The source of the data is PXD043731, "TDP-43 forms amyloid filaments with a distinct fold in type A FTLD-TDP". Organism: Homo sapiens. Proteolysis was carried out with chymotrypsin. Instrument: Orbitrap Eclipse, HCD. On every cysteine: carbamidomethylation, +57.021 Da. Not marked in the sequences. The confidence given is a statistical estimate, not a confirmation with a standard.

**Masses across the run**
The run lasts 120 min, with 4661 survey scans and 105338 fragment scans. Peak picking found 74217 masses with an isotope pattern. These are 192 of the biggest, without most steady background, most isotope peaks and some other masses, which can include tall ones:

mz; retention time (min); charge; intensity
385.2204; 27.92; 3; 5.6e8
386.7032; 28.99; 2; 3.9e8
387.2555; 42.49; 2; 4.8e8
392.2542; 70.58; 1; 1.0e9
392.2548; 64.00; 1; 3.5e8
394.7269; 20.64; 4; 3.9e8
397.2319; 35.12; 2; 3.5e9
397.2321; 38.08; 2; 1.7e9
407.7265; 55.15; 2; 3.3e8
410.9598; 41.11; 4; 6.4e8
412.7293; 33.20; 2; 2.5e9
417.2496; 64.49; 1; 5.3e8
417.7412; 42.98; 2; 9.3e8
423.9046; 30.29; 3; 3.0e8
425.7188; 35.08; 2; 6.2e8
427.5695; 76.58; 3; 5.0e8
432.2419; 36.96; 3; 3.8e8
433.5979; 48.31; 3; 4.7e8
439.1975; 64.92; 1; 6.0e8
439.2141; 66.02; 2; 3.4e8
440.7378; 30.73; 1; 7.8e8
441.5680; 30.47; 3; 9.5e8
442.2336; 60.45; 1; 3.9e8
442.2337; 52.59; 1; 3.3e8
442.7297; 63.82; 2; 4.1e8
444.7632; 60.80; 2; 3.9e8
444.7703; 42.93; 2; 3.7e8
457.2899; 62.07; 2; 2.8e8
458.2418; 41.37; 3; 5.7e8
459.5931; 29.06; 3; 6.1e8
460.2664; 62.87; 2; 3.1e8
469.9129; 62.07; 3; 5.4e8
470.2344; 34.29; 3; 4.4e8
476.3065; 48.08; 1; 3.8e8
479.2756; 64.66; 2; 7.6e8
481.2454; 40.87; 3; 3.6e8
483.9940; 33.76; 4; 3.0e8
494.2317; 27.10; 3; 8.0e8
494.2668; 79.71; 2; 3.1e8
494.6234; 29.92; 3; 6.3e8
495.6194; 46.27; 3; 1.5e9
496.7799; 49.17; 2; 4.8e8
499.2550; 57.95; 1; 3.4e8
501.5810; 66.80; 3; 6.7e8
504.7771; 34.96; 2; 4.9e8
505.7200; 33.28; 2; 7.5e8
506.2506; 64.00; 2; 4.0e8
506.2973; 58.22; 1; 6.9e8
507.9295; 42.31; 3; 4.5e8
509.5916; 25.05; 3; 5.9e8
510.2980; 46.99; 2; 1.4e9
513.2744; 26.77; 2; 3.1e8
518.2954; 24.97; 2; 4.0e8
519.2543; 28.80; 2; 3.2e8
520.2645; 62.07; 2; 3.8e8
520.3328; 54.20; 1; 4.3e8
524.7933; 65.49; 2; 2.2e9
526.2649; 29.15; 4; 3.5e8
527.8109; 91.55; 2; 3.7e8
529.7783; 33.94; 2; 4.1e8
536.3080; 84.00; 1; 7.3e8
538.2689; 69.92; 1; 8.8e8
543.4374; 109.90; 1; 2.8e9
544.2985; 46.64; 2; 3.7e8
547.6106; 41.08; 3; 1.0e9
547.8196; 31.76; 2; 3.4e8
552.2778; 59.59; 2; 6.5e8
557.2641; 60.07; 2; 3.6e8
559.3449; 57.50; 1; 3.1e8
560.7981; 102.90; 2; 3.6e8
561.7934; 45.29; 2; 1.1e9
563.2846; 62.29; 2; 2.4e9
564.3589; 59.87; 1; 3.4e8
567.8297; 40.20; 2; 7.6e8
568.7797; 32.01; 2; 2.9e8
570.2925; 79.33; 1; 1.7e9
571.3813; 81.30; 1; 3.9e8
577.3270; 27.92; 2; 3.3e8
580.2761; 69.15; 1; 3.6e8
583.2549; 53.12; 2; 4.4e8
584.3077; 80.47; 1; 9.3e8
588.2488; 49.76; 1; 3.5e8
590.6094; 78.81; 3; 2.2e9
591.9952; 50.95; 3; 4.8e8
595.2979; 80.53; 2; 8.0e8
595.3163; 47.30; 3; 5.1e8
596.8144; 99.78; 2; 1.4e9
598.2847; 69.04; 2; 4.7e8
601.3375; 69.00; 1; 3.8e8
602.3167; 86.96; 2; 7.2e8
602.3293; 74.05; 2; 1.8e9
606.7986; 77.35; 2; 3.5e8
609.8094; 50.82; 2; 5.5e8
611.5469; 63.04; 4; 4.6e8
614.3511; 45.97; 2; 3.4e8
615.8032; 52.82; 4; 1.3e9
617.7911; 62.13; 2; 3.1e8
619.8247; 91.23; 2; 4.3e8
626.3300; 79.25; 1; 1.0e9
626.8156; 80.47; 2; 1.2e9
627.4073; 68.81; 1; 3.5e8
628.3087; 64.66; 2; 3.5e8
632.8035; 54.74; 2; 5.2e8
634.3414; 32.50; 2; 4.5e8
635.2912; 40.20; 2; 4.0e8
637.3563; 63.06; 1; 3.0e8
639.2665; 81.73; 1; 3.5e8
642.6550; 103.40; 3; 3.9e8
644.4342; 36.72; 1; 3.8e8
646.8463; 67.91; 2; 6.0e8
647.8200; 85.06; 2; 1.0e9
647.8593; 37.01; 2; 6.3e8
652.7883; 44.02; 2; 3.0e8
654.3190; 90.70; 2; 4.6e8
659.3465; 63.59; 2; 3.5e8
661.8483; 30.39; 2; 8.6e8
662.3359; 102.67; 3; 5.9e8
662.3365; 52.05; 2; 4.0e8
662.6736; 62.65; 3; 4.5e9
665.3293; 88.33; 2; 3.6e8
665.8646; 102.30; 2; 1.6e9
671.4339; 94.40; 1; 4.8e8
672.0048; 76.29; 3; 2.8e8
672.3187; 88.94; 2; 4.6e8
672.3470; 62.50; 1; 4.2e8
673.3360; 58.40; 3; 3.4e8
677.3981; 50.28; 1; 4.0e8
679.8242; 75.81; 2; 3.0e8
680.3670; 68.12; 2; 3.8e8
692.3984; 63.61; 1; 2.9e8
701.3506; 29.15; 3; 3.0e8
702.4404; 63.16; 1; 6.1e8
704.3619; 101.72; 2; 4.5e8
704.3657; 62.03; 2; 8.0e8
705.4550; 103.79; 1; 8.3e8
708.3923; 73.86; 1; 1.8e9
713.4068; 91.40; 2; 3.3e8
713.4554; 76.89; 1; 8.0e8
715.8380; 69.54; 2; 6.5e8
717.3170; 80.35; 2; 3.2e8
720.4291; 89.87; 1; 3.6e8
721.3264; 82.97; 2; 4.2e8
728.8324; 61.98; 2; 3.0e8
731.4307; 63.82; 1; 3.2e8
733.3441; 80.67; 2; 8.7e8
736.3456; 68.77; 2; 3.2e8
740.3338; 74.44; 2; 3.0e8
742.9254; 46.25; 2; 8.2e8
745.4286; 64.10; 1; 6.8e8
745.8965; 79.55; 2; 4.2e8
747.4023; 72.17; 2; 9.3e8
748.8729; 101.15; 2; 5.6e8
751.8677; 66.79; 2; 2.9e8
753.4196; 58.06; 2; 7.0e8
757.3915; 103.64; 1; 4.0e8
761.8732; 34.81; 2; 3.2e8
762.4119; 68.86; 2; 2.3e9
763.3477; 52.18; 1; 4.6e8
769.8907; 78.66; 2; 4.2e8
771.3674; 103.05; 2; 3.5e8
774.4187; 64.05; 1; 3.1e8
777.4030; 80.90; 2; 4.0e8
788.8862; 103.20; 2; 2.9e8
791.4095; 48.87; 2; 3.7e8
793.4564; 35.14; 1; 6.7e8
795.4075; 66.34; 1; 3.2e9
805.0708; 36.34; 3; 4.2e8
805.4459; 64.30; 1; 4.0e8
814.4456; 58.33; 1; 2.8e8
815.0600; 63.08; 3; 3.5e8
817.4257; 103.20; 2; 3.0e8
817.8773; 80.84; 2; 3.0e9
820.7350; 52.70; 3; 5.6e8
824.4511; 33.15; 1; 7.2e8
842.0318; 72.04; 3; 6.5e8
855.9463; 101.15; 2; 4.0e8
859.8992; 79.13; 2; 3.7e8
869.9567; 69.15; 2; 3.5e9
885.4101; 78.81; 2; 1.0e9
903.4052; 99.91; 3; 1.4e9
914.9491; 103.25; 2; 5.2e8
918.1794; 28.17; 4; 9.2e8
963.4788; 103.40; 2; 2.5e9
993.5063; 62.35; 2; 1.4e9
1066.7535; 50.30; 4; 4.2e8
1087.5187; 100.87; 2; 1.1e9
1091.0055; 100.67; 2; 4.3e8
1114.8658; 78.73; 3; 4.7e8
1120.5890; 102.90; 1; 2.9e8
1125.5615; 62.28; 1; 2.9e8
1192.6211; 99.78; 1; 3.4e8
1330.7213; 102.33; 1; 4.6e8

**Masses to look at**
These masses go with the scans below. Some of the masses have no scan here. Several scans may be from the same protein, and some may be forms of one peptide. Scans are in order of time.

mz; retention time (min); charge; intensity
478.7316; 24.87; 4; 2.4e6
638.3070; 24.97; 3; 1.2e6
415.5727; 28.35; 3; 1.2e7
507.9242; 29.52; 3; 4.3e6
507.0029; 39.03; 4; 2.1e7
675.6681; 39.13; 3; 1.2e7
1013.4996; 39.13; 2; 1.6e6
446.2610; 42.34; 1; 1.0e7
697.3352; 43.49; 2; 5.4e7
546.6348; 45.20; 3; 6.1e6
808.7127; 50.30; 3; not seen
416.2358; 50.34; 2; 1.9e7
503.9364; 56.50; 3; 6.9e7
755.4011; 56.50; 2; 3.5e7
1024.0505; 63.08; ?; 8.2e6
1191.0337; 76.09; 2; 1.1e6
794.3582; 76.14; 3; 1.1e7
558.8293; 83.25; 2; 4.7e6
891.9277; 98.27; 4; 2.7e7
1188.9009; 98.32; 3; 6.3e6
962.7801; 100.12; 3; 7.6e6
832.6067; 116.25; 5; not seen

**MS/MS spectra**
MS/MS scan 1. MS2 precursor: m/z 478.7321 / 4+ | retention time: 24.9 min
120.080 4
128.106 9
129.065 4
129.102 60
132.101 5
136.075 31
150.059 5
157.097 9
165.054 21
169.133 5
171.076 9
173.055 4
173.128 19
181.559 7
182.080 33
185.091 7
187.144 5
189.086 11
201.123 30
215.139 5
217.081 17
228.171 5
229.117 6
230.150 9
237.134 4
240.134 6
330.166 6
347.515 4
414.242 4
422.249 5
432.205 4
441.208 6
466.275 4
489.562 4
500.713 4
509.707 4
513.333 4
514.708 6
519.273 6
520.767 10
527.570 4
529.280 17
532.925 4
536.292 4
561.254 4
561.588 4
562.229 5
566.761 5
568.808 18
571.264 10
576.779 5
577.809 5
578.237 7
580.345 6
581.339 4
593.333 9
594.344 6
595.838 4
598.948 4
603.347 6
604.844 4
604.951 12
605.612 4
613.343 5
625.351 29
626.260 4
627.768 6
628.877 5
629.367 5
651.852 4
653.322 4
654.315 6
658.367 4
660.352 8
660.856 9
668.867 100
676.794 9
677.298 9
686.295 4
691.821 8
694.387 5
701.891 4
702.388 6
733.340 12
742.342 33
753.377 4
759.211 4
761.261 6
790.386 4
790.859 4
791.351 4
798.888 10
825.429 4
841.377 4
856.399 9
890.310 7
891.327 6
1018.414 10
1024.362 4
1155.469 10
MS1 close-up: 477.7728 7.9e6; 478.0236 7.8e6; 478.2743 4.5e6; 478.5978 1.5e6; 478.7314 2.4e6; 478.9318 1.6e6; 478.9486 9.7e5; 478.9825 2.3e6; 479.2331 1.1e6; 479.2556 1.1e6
Matched peaks: 132.101: y1; 173.128: a2; 201.123: b2; 229.117: y2-18; 330.166: internal TDL; 441.208: y4; 466.275: internal TKVH; 509.707: y8^2; 532.925: y13^3; 571.264: y14^3; 578.237: y9^2; 604.951: y15^3; 627.768: y10^2; 658.367: b6; 691.821: y11^2; 733.340: y12-18^2; 742.342: y12^2; 761.261: y6; 798.888: y13^2; 856.399: y14^2; 890.310: y7; 1018.414: y8; 1155.469: y9
Peptide candidates:
* VTDLTKVHKECCHGDL | 0.99
From: Albumin (ALB, P02769, Bos taurus), a common contaminant

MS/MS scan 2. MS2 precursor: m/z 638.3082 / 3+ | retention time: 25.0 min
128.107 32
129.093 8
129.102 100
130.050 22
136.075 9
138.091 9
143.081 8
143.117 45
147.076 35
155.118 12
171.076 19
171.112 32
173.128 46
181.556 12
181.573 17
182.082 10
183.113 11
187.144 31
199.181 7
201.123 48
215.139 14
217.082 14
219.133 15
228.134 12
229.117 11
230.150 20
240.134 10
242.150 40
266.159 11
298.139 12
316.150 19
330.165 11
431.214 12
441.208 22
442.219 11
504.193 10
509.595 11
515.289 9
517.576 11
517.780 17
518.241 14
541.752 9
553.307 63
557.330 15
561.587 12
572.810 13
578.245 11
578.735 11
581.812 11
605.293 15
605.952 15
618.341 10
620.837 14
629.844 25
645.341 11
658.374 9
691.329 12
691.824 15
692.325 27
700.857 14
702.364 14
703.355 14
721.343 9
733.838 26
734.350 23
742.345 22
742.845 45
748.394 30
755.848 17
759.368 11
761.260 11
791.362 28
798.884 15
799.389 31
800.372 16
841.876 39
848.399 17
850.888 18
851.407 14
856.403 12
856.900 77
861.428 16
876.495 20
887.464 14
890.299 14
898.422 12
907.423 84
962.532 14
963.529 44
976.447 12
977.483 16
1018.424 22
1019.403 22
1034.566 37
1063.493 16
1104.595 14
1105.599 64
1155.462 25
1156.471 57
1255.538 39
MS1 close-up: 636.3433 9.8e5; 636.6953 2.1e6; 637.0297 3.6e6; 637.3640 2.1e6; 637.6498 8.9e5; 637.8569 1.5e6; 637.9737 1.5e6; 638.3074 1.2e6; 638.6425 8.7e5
Matched peaks: 173.128: a2; 183.113: b2-18; 201.123: b2; 229.117: y2-18; 298.139: b3-18; 316.150: b3; 441.208: y4; 578.245: y9^2; 658.374: b6; 691.824: y11^2; 692.325: y11^2+i; 733.838: y12-17^2; 742.345: y12^2; 742.845: y12^2+i; 761.260: y6; 798.884: y13^2; 799.389: y13^2+i; 856.403: y14^2; 856.900: y14^2+i; 876.495: b8-18; 890.299: y7; 898.422: y15-17^2; 1018.424: y8; 1155.462: y9; 1156.471: y9+i
Peptide candidates:
* VTDLTKVHKECCHGDL isolated at M+1 | 0.99
From: Albumin (ALB, P02769, Bos taurus), a common contaminant

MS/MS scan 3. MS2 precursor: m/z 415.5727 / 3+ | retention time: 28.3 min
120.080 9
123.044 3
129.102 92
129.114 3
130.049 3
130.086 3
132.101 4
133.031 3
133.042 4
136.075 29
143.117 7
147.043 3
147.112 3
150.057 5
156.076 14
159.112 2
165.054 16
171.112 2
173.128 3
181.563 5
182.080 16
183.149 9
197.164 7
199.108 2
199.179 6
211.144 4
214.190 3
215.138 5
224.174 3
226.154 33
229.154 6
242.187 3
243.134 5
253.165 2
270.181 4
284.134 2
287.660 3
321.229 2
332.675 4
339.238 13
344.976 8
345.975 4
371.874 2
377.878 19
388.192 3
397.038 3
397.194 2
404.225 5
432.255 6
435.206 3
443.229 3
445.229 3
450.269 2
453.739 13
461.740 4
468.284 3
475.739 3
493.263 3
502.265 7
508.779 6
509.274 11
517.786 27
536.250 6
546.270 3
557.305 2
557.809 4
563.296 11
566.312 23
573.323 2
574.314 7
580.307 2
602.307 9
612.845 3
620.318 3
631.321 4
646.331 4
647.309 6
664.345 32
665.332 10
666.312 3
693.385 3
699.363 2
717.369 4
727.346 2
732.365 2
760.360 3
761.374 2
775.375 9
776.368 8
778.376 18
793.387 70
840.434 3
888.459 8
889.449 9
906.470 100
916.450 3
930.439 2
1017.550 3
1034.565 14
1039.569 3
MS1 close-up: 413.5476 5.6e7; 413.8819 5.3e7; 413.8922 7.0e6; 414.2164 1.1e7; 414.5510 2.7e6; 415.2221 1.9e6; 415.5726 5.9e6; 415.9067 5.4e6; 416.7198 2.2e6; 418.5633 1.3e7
Matched peaks: 129.102: y1-18; 129.114: Imm-R; 130.086: y1-17; 147.112: y1; 183.149: a2; 211.144: b2; 214.190: internal KI-28; 215.138: internal IE-28; 226.154: internal PK; 242.187: internal KI; 243.134: internal IE; 321.229: b3-18; 332.675: y5^2; 339.238: b3; 377.878: y9^3; 388.192: y6-18^2; 397.194: y6^2; 432.255: y3; 445.229: y7-17^2; 453.739: y7^2; 468.284: internal PKIE; 508.779: y8-18^2; 509.274: y8-17^2; 517.786: y8^2; 546.270: y4-17; 557.305: y9-18^2; 563.296: y4; 566.312: y9^2; 646.331: y5-18; 664.345: y5; 775.375: y6-18; 793.387: y6; 888.459: y7-18; 889.449: y7-17; 906.470: y7; 1034.565: y8
Peptide candidates:
* LPKIETMREK | 0.99
From: Albumin (ALB, P02769, Bos taurus), a common contaminant

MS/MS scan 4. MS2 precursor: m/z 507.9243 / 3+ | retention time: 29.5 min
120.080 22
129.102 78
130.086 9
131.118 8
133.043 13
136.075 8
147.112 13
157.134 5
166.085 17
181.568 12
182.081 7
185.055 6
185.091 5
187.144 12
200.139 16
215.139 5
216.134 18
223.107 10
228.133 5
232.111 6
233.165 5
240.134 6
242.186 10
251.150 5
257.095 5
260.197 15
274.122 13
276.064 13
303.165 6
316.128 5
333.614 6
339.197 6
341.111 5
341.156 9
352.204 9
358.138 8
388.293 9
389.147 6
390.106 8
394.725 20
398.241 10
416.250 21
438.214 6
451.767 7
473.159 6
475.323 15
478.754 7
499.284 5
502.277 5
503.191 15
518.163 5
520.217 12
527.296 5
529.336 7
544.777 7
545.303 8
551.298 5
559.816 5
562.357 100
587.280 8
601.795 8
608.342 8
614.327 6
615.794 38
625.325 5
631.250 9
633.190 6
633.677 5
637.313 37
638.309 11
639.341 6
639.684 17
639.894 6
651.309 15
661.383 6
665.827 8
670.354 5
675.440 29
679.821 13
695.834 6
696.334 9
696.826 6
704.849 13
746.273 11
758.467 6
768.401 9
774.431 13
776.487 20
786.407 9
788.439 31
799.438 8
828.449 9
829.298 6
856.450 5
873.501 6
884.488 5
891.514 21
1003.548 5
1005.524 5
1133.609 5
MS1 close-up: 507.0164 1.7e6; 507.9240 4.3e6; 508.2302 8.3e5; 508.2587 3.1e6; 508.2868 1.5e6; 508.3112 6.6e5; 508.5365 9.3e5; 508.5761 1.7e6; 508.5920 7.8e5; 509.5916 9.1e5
Matched peaks: 129.102: y1-18; 130.086: y1-17; 133.043: Imm-C(cam); 147.112: y1; 242.186: y2-18; 260.197: y2; 274.122: b2; 303.165: internal SSK; 358.138: internal DNQ; 388.293: y3; 389.147: b3; 390.106: internal CDN; 416.250: internal ISSK; 473.159: internal DNQD; 475.323: y4; 503.191: b4; 518.163: internal CDNQ; 562.357: y5; 631.250: b5; 675.440: y6; 679.821: b12-17^2; 695.834: y12-18^2; 696.334: y12-18^2+i; 746.273: b6; 776.487: y7; 873.501: y8-18; 891.514: y8; 1133.609: y10
Peptide candidates:
* ICDNQDTISSKLK | 0.99
From: Albumin (ALB, P02769, Bos taurus), a common contaminant

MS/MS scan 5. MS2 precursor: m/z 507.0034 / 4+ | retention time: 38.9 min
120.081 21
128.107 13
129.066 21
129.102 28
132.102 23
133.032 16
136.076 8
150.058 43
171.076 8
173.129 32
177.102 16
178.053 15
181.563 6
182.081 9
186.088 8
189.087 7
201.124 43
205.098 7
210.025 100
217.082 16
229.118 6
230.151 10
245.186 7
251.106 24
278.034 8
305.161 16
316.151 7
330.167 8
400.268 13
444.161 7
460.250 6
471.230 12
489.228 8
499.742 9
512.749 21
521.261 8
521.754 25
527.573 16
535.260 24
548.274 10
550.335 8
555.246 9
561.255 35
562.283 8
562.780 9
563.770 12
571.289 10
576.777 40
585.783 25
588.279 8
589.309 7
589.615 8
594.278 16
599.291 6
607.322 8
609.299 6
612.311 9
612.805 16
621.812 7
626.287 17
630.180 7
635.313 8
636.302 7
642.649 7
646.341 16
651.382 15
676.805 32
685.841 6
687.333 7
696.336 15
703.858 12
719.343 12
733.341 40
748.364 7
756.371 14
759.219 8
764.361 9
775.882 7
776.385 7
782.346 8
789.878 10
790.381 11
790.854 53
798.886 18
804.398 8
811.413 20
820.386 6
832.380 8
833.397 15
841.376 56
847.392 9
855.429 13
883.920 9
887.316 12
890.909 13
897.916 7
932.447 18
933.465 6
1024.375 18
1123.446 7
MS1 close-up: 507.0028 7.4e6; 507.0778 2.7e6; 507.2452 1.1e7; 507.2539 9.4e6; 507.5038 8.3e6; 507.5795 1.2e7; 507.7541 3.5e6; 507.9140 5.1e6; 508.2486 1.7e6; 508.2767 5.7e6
Relative to scan 1, the neutral mass is about 113.09 Da heavier. Recurring here: that scan's b2 and y1. Moved by the same mass, divided by the ion's charge: that scan's y11^2 to 748.364 (y12^2 here), y12^2 to 798.886 (y13^2 here), y13^2 to 855.429 (y14^2 here), y15^3 to 642.649 (y16^3 here).
Matched peaks: 132.102: y1; 173.129: a2; 201.124: b2; 245.186: y2; 316.151: b3; 594.278: b15^3; 642.649: y16^3; 748.364: y12^2; 789.878: y13-18^2; 790.381: y13-17^2; 798.886: y13^2; 833.397: b14^2; 855.429: y14^2; 890.909: b15^2
Peptide candidates:
* VTDLTKVHKECCHGDLL | 0.90
From: Albumin (ALB, P02769, Bos taurus), a common contaminant

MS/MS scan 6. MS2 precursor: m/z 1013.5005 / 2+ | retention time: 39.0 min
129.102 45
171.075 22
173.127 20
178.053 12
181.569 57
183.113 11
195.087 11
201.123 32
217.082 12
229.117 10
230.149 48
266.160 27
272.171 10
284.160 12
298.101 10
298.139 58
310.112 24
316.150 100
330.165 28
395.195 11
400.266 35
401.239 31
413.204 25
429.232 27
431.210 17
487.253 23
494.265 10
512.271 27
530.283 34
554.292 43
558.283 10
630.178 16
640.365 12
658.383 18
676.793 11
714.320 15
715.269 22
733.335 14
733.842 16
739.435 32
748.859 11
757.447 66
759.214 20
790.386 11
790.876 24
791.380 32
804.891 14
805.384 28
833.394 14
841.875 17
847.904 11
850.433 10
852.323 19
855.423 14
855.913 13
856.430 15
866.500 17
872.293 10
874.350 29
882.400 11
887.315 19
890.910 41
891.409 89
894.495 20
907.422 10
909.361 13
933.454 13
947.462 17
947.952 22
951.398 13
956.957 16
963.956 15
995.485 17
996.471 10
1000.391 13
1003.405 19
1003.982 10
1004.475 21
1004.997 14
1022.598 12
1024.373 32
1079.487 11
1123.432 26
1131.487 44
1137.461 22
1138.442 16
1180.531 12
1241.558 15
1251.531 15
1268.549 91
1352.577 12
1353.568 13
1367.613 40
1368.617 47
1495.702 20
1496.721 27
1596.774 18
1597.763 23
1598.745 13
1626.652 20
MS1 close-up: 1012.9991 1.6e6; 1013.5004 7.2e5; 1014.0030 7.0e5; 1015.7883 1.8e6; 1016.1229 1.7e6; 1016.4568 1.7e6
Matched peaks: 173.127: a2; 183.113: b2-18; 195.087: internal HG; 201.123: b2; 217.082: internal TD; 229.117: internal DL; 230.149: internal TK; 266.160: internal HK; 298.139: b3-18; 310.112: internal HGD; 316.150: b3; 330.165: internal TDL; 401.239: a4; 429.232: b4; 431.210: internal TDLT; 512.271: b5-18; 530.283: b5; 554.292: y5; 640.365: b6-18; 658.383: b6; 714.320: y6; 739.435: b7-18; 757.447: b7; 804.891: b13^2; 833.394: b14^2; 855.423: y14^2; 874.350: y7; 882.400: b15-17^2; 890.910: b15^2; 891.409: b15^2+i; 894.495: b8; 947.462: b16^2; 1003.405: y8; 1003.982: parent-18^2; 1004.475: parent-17^2; 1022.598: b9; 1131.487: y9; 1251.531: y10-17; 1268.549: y10; 1367.613: y11; 1368.617: y11+i; 1495.702: y12; 1596.774: y13
Peptide candidates:
* VTDLTKVHKECCHGDLL isolated at M+1 | 0.99
From: Albumin (ALB, P02769, Bos taurus), a common contaminant

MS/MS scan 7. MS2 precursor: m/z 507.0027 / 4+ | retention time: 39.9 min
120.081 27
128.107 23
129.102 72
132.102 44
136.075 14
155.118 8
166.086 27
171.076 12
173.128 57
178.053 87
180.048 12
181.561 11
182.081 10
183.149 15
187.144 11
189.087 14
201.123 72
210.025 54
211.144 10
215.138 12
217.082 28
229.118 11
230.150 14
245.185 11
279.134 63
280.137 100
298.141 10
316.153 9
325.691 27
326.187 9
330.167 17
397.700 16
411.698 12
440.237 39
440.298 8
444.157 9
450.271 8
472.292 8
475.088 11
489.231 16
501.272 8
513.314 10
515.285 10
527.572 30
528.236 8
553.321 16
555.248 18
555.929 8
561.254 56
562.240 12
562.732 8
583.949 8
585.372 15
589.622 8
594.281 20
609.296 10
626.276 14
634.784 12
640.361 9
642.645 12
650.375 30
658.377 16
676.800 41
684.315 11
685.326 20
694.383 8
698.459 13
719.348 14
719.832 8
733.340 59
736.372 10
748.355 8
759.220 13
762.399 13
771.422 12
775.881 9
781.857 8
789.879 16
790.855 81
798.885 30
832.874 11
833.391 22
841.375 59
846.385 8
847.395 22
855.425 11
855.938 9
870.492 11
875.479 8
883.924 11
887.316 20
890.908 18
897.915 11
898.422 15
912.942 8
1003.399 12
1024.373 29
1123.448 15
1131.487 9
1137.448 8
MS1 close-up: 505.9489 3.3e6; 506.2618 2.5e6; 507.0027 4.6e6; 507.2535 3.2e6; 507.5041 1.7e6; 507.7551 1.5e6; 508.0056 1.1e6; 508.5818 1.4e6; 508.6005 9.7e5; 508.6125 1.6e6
Same precursor as scan 5. Recurring here: that scan's b15^2, b15^3, y1, y2, y12^2, y13^2, y14^2 and y16^3.
Matched peaks: 132.102: y1; 173.128: a2; 201.123: b2; 245.185: y2; 298.141: b3-18; 316.153: b3; 330.167: internal TDL; 555.929: b14^3; 594.281: b15^3; 626.276: y10-17^2; 634.784: y10^2; 640.361: b6-18; 642.645: y16^3; 658.377: b6; 684.315: y11^2; 748.355: y12^2; 789.879: y13-18^2; 798.885: y13^2; 833.391: b14^2; 855.425: y14^2; 890.908: b15^2; 912.942: y15^2; 1003.399: y8; 1131.487: y9
Peptide candidates:
* VTDLTKVHKECCHGDLL | 0.99
From: Albumin (ALB, P02769, Bos taurus), a common contaminant

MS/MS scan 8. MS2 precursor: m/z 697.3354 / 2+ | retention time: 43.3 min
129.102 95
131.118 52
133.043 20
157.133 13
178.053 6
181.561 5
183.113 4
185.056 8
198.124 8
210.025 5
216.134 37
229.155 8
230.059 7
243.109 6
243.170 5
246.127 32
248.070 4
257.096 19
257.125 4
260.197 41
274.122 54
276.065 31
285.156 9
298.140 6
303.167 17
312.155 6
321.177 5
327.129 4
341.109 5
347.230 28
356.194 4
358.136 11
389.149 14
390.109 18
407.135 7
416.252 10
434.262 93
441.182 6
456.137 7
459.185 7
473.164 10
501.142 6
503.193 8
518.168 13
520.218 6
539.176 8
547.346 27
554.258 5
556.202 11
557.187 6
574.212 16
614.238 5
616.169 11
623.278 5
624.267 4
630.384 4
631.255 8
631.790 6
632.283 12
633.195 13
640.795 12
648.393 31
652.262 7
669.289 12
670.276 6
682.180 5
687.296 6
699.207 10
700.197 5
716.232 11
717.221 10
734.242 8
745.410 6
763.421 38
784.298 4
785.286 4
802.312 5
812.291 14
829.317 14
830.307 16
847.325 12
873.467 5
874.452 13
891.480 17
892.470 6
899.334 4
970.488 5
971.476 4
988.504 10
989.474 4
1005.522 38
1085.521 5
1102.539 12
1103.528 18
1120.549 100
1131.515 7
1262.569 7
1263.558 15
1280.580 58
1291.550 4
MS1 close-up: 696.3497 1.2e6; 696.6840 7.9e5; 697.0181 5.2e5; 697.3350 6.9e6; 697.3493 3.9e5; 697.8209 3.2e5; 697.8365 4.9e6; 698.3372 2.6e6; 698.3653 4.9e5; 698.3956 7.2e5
Compared with scan 4, this peptide measures about 128.09 Da lighter. Shared peaks include scan 4's b2, b3, b4 and b5. Moved by the same mass: scan 4's y3 to 260.197 (y2 here), y4 to 347.230 (y3 here), y5 to 434.262 (y4 here), y6 to 547.346 (y5 here), y7 to 648.393 (y6 here).
Matched peaks: 133.043: Imm-C(cam); 198.124: internal SK-18; 216.134: internal SK; 243.109: internal NQ; 243.170: y2-17; 246.127: a2; 248.070: internal CD-28; 260.197: y2; 274.122: b2; 276.065: internal CD; 285.156: internal SSK-18; 303.167: internal SSK; 347.230: y3; 358.136: internal DNQ; 389.149: b3; 390.109: internal CDN; 416.252: y4-18; 434.262: y4; 459.185: internal NQDT; 473.164: internal DNQD; 503.193: b4; 518.168: internal CDNQ; 547.346: y5; 623.278: b11-17^2; 630.384: y6-18; 631.255: b5; 631.790: b11^2; 632.283: y11-17^2; 640.795: y11^2; 648.393: y6; 745.410: y7-18; 763.421: y7; 829.317: b7-18; 830.307: b7-17; 847.325: b7; 873.467: y8-18; 874.452: y8-17; 891.480: y8; 988.504: y9-17; 1005.522: y9; 1102.539: y10-18; 1103.528: y10-17; 1120.549: y10; 1262.569: b11; 1263.558: y11-17; 1280.580: y11
Peptide candidates:
* ICDNQDTISSKL | 0.99
From: Albumin (ALB, P02769, Bos taurus), a common contaminant

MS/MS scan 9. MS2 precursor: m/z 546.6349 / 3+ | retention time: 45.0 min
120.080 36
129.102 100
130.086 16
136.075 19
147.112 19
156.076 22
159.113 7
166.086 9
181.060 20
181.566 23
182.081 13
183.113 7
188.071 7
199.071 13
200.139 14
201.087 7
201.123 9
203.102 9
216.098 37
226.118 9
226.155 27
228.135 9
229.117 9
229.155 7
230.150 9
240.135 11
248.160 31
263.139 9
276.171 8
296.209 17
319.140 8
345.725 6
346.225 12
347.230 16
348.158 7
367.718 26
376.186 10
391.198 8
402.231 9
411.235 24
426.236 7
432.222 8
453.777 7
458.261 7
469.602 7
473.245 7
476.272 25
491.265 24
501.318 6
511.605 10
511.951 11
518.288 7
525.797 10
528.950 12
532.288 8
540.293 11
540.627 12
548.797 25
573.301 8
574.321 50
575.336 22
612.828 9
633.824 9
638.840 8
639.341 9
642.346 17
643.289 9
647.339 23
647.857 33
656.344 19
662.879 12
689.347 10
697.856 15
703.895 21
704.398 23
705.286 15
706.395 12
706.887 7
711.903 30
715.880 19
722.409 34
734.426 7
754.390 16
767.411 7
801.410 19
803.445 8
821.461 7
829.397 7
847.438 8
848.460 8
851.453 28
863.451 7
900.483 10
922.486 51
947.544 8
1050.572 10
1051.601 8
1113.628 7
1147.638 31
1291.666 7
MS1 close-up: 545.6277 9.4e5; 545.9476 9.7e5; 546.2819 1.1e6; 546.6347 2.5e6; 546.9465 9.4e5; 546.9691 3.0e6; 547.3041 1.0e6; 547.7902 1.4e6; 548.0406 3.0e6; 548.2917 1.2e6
Matched peaks: 120.080: Imm-F; 129.102: y1-18; 130.086: y1-17; 147.112: y1; 183.113: internal VT-18; 199.071: b2-17; 200.139: internal KA; 201.087: internal AE; 201.123: internal VT; 216.098: b2; 226.155: internal PK; 229.117: internal VE; 230.150: y2-18; 248.160: y2; 276.171: internal KF; 347.230: y3; 348.158: internal AEF; 376.186: internal EFV; 426.236: y7^2; 458.261: y4-18; 473.245: b4-18; 476.272: y4; 491.265: b4; 501.318: internal KFPK; 525.797: y9^2; 532.288: b9^2; 540.627: parent-18^3; 573.301: b10-17^2; 574.321: y10^2; 575.336: y5; 639.341: y11-17^2; 647.857: y11^2; 704.398: y6-18; 711.903: y12^2; 722.409: y6; 767.411: y13-17^2; 851.453: y7; 922.486: y8; 1050.572: y9; 1147.638: y10; 1291.666: b11
Peptide candidates:
* SQKFPKAEFVEVTK | 0.99
From: Albumin (ALB, P02769, Bos taurus), a common contaminant

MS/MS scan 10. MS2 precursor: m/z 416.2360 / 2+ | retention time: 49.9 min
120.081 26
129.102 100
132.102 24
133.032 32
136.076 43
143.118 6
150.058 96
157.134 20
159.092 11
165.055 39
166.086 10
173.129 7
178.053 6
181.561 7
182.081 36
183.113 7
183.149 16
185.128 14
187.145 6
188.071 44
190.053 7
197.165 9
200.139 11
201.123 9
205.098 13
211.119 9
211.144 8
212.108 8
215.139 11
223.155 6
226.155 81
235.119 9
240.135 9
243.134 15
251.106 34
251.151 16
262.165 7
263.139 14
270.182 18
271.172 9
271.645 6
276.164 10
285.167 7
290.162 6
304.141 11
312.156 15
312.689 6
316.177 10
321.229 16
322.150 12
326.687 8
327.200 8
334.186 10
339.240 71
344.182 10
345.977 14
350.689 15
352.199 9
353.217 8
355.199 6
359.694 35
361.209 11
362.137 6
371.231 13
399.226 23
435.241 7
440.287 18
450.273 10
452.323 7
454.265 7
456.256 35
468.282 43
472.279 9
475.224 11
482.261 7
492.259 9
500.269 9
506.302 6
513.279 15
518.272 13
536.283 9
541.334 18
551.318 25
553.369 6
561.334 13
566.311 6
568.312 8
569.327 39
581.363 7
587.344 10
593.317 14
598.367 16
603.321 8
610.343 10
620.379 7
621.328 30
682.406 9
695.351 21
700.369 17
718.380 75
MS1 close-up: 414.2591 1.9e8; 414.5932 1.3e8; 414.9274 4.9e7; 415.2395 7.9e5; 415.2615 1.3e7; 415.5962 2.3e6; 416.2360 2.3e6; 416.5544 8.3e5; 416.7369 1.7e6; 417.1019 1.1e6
Relative to scan 3, this peptide measures about 413.24 Da lighter. Recurring here: scan 3's b2 and b3. Shifted by that mass, divided by the ion's charge: scan 3's y4 to 150.058 (y1 here), y5 to 251.106 (y2 here), y8 to 621.328 (y5 here), y9^2 to 359.694 (y6^2 here).
Matched peaks: 150.058: y1; 183.149: a2; 211.144: b2; 251.106: y2; 321.229: b3-18; 339.240: b3; 344.182: internal IET; 350.689: y6-18^2; 353.217: internal KIE-18; 359.694: y6^2; 362.137: y3-18; 371.231: internal KIE; 452.323: b4; 468.282: internal PKIE; 472.279: internal KIET; 475.224: y4-18; 553.369: a5; 569.327: internal PKIET; 581.363: b5; 603.321: y5-18; 621.328: y5; 700.369: y6-18; 718.380: y6
Peptide candidates:
* LPKIETM | 0.98
From: Albumin (ALB, P02769, Bos taurus), a common contaminant

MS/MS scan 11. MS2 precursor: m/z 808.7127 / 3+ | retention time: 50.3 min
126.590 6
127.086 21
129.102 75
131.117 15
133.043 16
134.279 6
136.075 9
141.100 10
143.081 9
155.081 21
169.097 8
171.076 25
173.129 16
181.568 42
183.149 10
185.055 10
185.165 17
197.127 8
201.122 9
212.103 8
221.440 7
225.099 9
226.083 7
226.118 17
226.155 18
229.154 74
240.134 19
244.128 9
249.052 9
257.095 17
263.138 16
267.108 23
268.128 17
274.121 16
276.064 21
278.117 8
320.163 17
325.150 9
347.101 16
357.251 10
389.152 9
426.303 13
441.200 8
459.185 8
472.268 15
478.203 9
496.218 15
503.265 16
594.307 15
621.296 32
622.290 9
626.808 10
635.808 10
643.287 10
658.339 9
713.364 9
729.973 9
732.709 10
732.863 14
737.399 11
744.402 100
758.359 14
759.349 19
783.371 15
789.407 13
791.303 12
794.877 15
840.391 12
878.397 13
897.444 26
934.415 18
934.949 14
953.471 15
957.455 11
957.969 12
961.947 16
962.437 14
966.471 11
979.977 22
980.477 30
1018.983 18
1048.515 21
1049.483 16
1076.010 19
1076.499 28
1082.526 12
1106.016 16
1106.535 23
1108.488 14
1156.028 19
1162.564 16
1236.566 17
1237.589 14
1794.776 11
Relative to scan 4, the neutral mass is about 902.37 Da heavier. Shared peaks include that scan's b2 and b3. Shifted by that mass: scan 4's y1 to 1049.483 (y8 here), y2 to 1162.564 (y9 here).
Matched peaks: 133.043: Imm-C(cam); 229.154: y2; 274.121: b2; 357.251: y3; 389.152: b3; 732.863: y12^2; 789.407: y13^2; 897.444: y15^2; 1049.483: y8; 1076.010: y18^2; 1156.028: y19^2; 1162.564: y9
Peptide candidates:
* ICDNQDTISSKLKECCDKPL | 0.99
From: Albumin (ALB, P02769, Bos taurus), a common contaminant

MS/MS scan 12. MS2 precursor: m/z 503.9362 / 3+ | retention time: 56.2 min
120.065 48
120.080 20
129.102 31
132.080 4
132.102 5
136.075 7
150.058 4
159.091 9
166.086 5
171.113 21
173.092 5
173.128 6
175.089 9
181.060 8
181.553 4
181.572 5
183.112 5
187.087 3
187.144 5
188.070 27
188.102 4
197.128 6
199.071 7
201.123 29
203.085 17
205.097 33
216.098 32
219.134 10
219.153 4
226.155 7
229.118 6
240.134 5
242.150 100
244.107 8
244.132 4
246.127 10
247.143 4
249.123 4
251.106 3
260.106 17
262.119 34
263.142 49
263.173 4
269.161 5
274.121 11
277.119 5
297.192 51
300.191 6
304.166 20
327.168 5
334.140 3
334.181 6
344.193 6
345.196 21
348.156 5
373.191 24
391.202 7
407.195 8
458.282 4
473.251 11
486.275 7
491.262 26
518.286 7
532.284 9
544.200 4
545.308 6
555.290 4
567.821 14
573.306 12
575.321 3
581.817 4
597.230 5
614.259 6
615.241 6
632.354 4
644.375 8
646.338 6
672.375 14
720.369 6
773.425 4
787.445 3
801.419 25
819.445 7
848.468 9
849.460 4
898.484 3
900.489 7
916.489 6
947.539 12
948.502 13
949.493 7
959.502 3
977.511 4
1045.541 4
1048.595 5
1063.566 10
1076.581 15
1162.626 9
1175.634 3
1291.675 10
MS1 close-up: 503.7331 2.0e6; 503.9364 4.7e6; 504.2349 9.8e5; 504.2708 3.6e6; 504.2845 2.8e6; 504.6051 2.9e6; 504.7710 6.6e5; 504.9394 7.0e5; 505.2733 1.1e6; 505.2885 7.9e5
Relative to scan 9, this peptide measures about 128.10 Da lighter. Recurring here: that scan's b2, b4, b9^2 and b11. Shifted by that mass: that scan's y2 to 120.065 (y1 here), y3 to 219.134 (y2 here).
Matched peaks: 120.065: y1; 120.080: Imm-F; 188.102: a2; 199.071: b2-17; 201.123: y2-18; 216.098: b2; 219.134: y2; 297.192: internal PKA; 327.168: b3-17; 344.193: b3; 348.156: internal AEF; 473.251: b4-18; 491.262: b4; 532.284: b9^2; 573.306: b10-17^2; 581.817: b10^2; 646.338: b11^2; 672.375: internal PKAEFV; 787.445: b7; 898.484: b8-18; 916.489: b8; 1045.541: b9-18; 1063.566: b9; 1162.626: b10; 1291.675: b11
Peptide candidates:
* SQKFPKAEFVEVT | 0.99
From: Albumin (ALB, P02769, Bos taurus), a common contaminant

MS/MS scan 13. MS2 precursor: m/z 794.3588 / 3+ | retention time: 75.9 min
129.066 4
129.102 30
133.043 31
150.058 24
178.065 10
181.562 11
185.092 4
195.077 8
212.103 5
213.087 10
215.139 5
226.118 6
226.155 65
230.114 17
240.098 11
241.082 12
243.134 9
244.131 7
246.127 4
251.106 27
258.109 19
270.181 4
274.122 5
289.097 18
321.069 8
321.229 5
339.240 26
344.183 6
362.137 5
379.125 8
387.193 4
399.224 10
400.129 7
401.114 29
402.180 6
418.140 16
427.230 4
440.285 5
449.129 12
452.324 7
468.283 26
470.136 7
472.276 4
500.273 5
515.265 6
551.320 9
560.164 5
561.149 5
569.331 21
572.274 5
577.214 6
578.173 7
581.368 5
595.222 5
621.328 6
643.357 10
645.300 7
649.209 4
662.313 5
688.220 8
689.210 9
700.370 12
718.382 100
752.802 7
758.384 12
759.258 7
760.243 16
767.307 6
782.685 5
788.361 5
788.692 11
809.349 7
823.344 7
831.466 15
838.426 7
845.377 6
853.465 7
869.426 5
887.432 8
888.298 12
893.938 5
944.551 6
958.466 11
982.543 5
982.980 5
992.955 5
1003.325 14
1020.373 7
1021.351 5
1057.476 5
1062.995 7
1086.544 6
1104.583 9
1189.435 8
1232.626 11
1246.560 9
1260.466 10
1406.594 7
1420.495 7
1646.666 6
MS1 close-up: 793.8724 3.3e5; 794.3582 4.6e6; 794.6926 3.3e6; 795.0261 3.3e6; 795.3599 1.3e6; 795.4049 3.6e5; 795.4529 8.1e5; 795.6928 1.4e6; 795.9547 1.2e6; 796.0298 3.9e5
Relative to scan 10, this peptide measures about 1549.60 Da heavier. Recurring here: that scan's y1, y2, y5 and y6.
Matched peaks: 129.066: internal GA; 133.043: Imm-C(cam); 150.058: y1; 215.139: internal IE-28; 226.155: internal PK; 230.114: a2; 240.098: b2-18; 241.082: b2-17; 243.134: internal IE; 244.131: internal DK; 246.127: internal CL-28; 251.106: y2; 258.109: b2; 274.122: internal CL; 289.097: internal CQ; 321.069: internal CC; 339.240: internal LPK; 344.183: internal IET; 362.137: y3-18; 400.129: b3-18; 401.114: b3-17; 402.180: internal GACL; 418.140: b3; 449.129: internal CCQ; 452.324: internal LLPK; 468.283: internal PKIE; 472.276: internal KIET; 560.164: b4-18; 561.149: b4-17; 569.331: internal PKIET; 578.173: b4; 595.222: b10-17^2; 621.328: y5; 688.220: b5-18; 700.370: y6-18; 718.382: y6; 759.258: b6-18; 760.243: b6-17; 788.361: parent-18^3; 788.692: parent-17^3; 823.344: b14-18^2; 831.466: y7; 838.426: y15^2; 888.298: b7-18; 893.938: y16-17^2; 944.551: y8; 992.955: b17-17^2; 1003.325: b8-18; 1057.476: b18-17^2; 1104.583: y9; 1189.435: b10-17; 1260.466: b11-17; 1420.495: b12-17; 1646.666: b14-17
Peptide candidates:
* QECCQAEDKGACLLPKIETM | 0.99
From: Albumin (ALB, P02769, Bos taurus), a common contaminant

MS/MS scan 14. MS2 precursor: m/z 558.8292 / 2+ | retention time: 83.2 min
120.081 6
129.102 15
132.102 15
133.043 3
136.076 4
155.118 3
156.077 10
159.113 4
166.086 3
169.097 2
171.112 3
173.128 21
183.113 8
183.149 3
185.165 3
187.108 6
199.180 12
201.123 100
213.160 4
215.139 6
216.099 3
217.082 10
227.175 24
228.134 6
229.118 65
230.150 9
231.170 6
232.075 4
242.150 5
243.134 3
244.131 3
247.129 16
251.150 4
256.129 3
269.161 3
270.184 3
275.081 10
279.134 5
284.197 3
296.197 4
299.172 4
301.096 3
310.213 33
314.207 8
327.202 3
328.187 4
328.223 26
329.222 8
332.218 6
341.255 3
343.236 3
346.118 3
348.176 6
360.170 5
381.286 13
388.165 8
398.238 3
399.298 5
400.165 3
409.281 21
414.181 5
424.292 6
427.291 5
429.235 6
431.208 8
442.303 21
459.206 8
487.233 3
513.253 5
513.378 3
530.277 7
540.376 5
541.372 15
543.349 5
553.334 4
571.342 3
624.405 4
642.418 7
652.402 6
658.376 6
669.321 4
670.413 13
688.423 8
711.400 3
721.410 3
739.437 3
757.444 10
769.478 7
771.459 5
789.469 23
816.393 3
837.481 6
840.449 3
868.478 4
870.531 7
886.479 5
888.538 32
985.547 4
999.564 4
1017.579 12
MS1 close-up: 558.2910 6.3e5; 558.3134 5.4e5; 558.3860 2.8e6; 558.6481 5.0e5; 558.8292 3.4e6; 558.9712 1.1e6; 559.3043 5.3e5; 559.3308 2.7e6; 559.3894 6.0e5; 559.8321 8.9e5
Matched peaks: 132.102: y1; 201.123: a2; 229.118: b2; 247.129: y2; 296.197: internal LVT-18; 314.207: internal LVT; 328.187: b3; 341.255: internal KLV; 343.236: internal TKL; 348.176: y3; 429.235: b4; 442.303: internal VTKL; 642.418: a6; 652.402: b6-18; 670.413: b6; 688.423: y6; 769.478: b7; 771.459: y7-18; 789.469: y7; 870.531: b8; 888.538: y8; 985.547: b9; 999.564: y9-18; 1017.579: y9
Peptide candidates:
* VEVTKLVTDL | 0.99
From: Albumin (ALB, P02769, Bos taurus), a common contaminant

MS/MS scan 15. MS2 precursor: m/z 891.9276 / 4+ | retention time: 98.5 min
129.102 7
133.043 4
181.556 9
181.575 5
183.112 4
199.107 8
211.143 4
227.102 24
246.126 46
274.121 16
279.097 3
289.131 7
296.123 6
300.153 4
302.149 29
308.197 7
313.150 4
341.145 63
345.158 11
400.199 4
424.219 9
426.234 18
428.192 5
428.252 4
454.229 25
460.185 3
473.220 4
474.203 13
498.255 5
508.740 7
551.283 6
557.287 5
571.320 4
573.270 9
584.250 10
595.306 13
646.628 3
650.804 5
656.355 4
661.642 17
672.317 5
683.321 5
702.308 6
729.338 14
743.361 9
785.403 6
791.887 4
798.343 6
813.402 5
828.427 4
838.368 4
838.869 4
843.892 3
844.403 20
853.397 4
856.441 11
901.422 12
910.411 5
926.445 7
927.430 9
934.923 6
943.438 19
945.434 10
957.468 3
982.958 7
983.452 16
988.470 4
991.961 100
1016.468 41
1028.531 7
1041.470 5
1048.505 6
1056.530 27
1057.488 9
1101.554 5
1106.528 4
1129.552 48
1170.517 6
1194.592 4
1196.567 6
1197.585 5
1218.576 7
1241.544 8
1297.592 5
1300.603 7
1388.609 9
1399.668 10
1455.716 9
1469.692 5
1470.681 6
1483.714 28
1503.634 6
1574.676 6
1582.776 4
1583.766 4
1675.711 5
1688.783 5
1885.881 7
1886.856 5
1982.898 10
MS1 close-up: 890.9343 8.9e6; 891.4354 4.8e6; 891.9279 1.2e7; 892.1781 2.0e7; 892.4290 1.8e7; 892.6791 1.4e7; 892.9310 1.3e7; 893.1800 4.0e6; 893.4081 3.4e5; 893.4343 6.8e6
Matched peaks: 133.043: a1; 199.107: internal PE-28; 211.143: internal IP; 227.102: internal PE; 246.126: a2; 274.121: b2; 279.097: y2-17; 289.131: internal CK; 296.123: y2; 300.153: internal AEV; 308.197: internal LPP; 341.145: internal PEN; 345.158: b3; 424.219: y3; 428.252: internal KDAI; 454.229: internal IPEN; 473.220: b8^2; 474.203: b4; 498.255: internal PLTAD; 508.740: b9^2; 551.283: internal PENLP; 573.270: b5; 584.250: y4; 595.306: internal PPLTAD; 661.642: y17^3; 683.321: y5; 702.308: b6; 791.887: b14^2; 798.343: y6; 838.368: y14^2; 838.869: y14^2+i; 926.445: y7; 927.430: b8-18; 934.923: y16-17^2; 943.438: y16^2; 945.434: b8; 982.958: y17-18^2; 983.452: y17-17^2; 988.470: a9; 991.961: y17^2; 1016.468: b9; 1041.470: y8; 1048.505: y18^2; 1101.554: a10; 1129.552: b10; 1170.517: y9; 1218.576: y21^2; 1241.544: y10; 1388.609: y11; 1469.692: b13; 1503.634: y12; 1574.676: y13; 1582.776: b14; 1583.766: b14+i; 1675.711: y14; 1885.881: y16; 1982.898: y17
Peptide candidates:
* CIAEVEKDAIPENLPPLTADFAEDKDVCKNY | 0.99
From: Albumin (ALB, P02769, Bos taurus), a common contaminant

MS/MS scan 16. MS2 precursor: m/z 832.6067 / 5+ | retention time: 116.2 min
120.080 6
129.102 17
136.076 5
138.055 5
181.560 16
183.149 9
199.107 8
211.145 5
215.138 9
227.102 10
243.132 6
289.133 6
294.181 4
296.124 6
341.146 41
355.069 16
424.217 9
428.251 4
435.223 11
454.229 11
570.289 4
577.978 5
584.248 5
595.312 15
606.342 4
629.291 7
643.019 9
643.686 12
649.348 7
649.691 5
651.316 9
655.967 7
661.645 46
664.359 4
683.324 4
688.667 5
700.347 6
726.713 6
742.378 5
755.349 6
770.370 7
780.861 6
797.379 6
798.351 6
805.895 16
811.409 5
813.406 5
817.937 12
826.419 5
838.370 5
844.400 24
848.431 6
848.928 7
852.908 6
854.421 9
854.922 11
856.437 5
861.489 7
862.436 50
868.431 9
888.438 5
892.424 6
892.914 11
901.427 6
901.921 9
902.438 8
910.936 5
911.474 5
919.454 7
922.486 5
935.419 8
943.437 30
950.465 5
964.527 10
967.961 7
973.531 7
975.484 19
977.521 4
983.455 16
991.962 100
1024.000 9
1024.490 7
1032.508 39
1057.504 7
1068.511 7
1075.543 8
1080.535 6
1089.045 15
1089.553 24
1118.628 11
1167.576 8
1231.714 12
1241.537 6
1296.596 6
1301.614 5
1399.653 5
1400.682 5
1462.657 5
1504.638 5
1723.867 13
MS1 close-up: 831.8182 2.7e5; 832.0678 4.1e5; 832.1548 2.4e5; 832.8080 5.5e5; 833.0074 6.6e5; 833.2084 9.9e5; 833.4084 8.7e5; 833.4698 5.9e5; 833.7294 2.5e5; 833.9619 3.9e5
Against scan 15, this peptide measures about 594.32 Da heavier. Shared peaks include scan 15's y4, y5, y6, y10, y14^2, y16^2, y17^2 and y17^3. Shifted by that mass, divided by the ion's charge: scan 15's b2 to 868.431 (b7 here), b4 to 1068.511 (b9 here), b5 to 1167.576 (b10 here), b8^2 to 770.370 (b13^2 here), b9^2 to 805.895 (b14^2 here).
Matched peaks: 120.080: Imm-F; 136.076: Imm-Y; 183.149: internal IP-28; 199.107: internal PE-28; 211.145: internal IP; 215.138: a2; 227.102: internal PE; 243.132: b2; 289.133: internal CK; 296.124: y2; 341.146: internal PEN; 424.217: y3; 428.251: internal KDAI; 454.229: internal IPEN; 584.248: y4; 595.312: b5; 629.291: y16^3; 661.645: y17^3; 683.324: y5; 688.667: b18^3; 755.349: b6; 770.370: b13^2; 797.379: b14-17^2; 798.351: y6; 805.895: b14^2; 838.370: y14^2; 862.436: b15^2; 868.431: b7; 902.438: b16-17^2; 943.437: y16^2; 975.484: b17^2; 983.455: y17-17^2; 991.962: y17^2; 1024.000: b18-17^2; 1032.508: b18^2; 1068.511: b9; 1080.535: b19-17^2; 1089.045: b19^2; 1089.553: b19^2+i; 1167.576: b10; 1241.537: y10; 1301.614: y23-18^2; 1723.867: b15
Peptide candidates:
* LEKSHCIAEVEKDAIPENLPPLTADFAEDKDVCKNY | 0.99
From: Albumin (ALB, P02769, Bos taurus), a common contaminant

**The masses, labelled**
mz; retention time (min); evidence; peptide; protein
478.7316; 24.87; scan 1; VTDLTKVHKECCHGDL; ALB of Bos taurus, a contaminant
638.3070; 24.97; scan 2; VTDLTKVHKECCHGDL isolated at M+1; ALB of Bos taurus, a contaminant
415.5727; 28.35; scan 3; LPKIETMREK; ALB of Bos taurus, a contaminant
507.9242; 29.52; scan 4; ICDNQDTISSKLK; ALB of Bos taurus, a contaminant
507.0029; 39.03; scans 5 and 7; VTDLTKVHKECCHGDLL; ALB of Bos taurus, a contaminant
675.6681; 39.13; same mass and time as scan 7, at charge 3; VTDLTKVHKECCHGDLL; ALB of Bos taurus, a contaminant
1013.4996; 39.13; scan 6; VTDLTKVHKECCHGDLL isolated at M+1; ALB of Bos taurus, a contaminant
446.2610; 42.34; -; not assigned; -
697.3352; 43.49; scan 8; ICDNQDTISSKL; ALB of Bos taurus, a contaminant
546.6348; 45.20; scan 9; SQKFPKAEFVEVTK; ALB of Bos taurus, a contaminant
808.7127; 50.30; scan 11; ICDNQDTISSKLKECCDKPL; ALB of Bos taurus, a contaminant
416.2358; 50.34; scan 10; LPKIETM; ALB of Bos taurus, a contaminant
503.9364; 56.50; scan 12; SQKFPKAEFVEVT; ALB of Bos taurus, a contaminant
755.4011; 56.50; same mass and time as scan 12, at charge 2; SQKFPKAEFVEVT; ALB of Bos taurus, a contaminant
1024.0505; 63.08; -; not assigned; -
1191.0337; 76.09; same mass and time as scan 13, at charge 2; QECCQAEDKGACLLPKIETM; ALB of Bos taurus, a contaminant
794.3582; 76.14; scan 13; QECCQAEDKGACLLPKIETM; ALB of Bos taurus, a contaminant
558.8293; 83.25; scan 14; VEVTKLVTDL; ALB of Bos taurus, a contaminant
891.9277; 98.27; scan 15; CIAEVEKDAIPENLPPLTADFAEDKDVCKNY; ALB of Bos taurus, a contaminant
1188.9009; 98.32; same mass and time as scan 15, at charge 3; CIAEVEKDAIPENLPPLTADFAEDKDVCKNY; ALB of Bos taurus, a contaminant
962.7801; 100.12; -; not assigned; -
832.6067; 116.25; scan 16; LEKSHCIAEVEKDAIPENLPPLTADFAEDKDVCKNY; ALB of Bos taurus, a contaminant

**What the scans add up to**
- Scans 1, 2, 3, 4, 5, 6, 7, 8, 9, 10, 11, 12, 13, 14, 15 and 16: 13 peptides of Albumin (ALB, P02769, Bos taurus), a common contaminant. These scans cover residues 189-211, 243-274 and 287-342 of its 607 residues.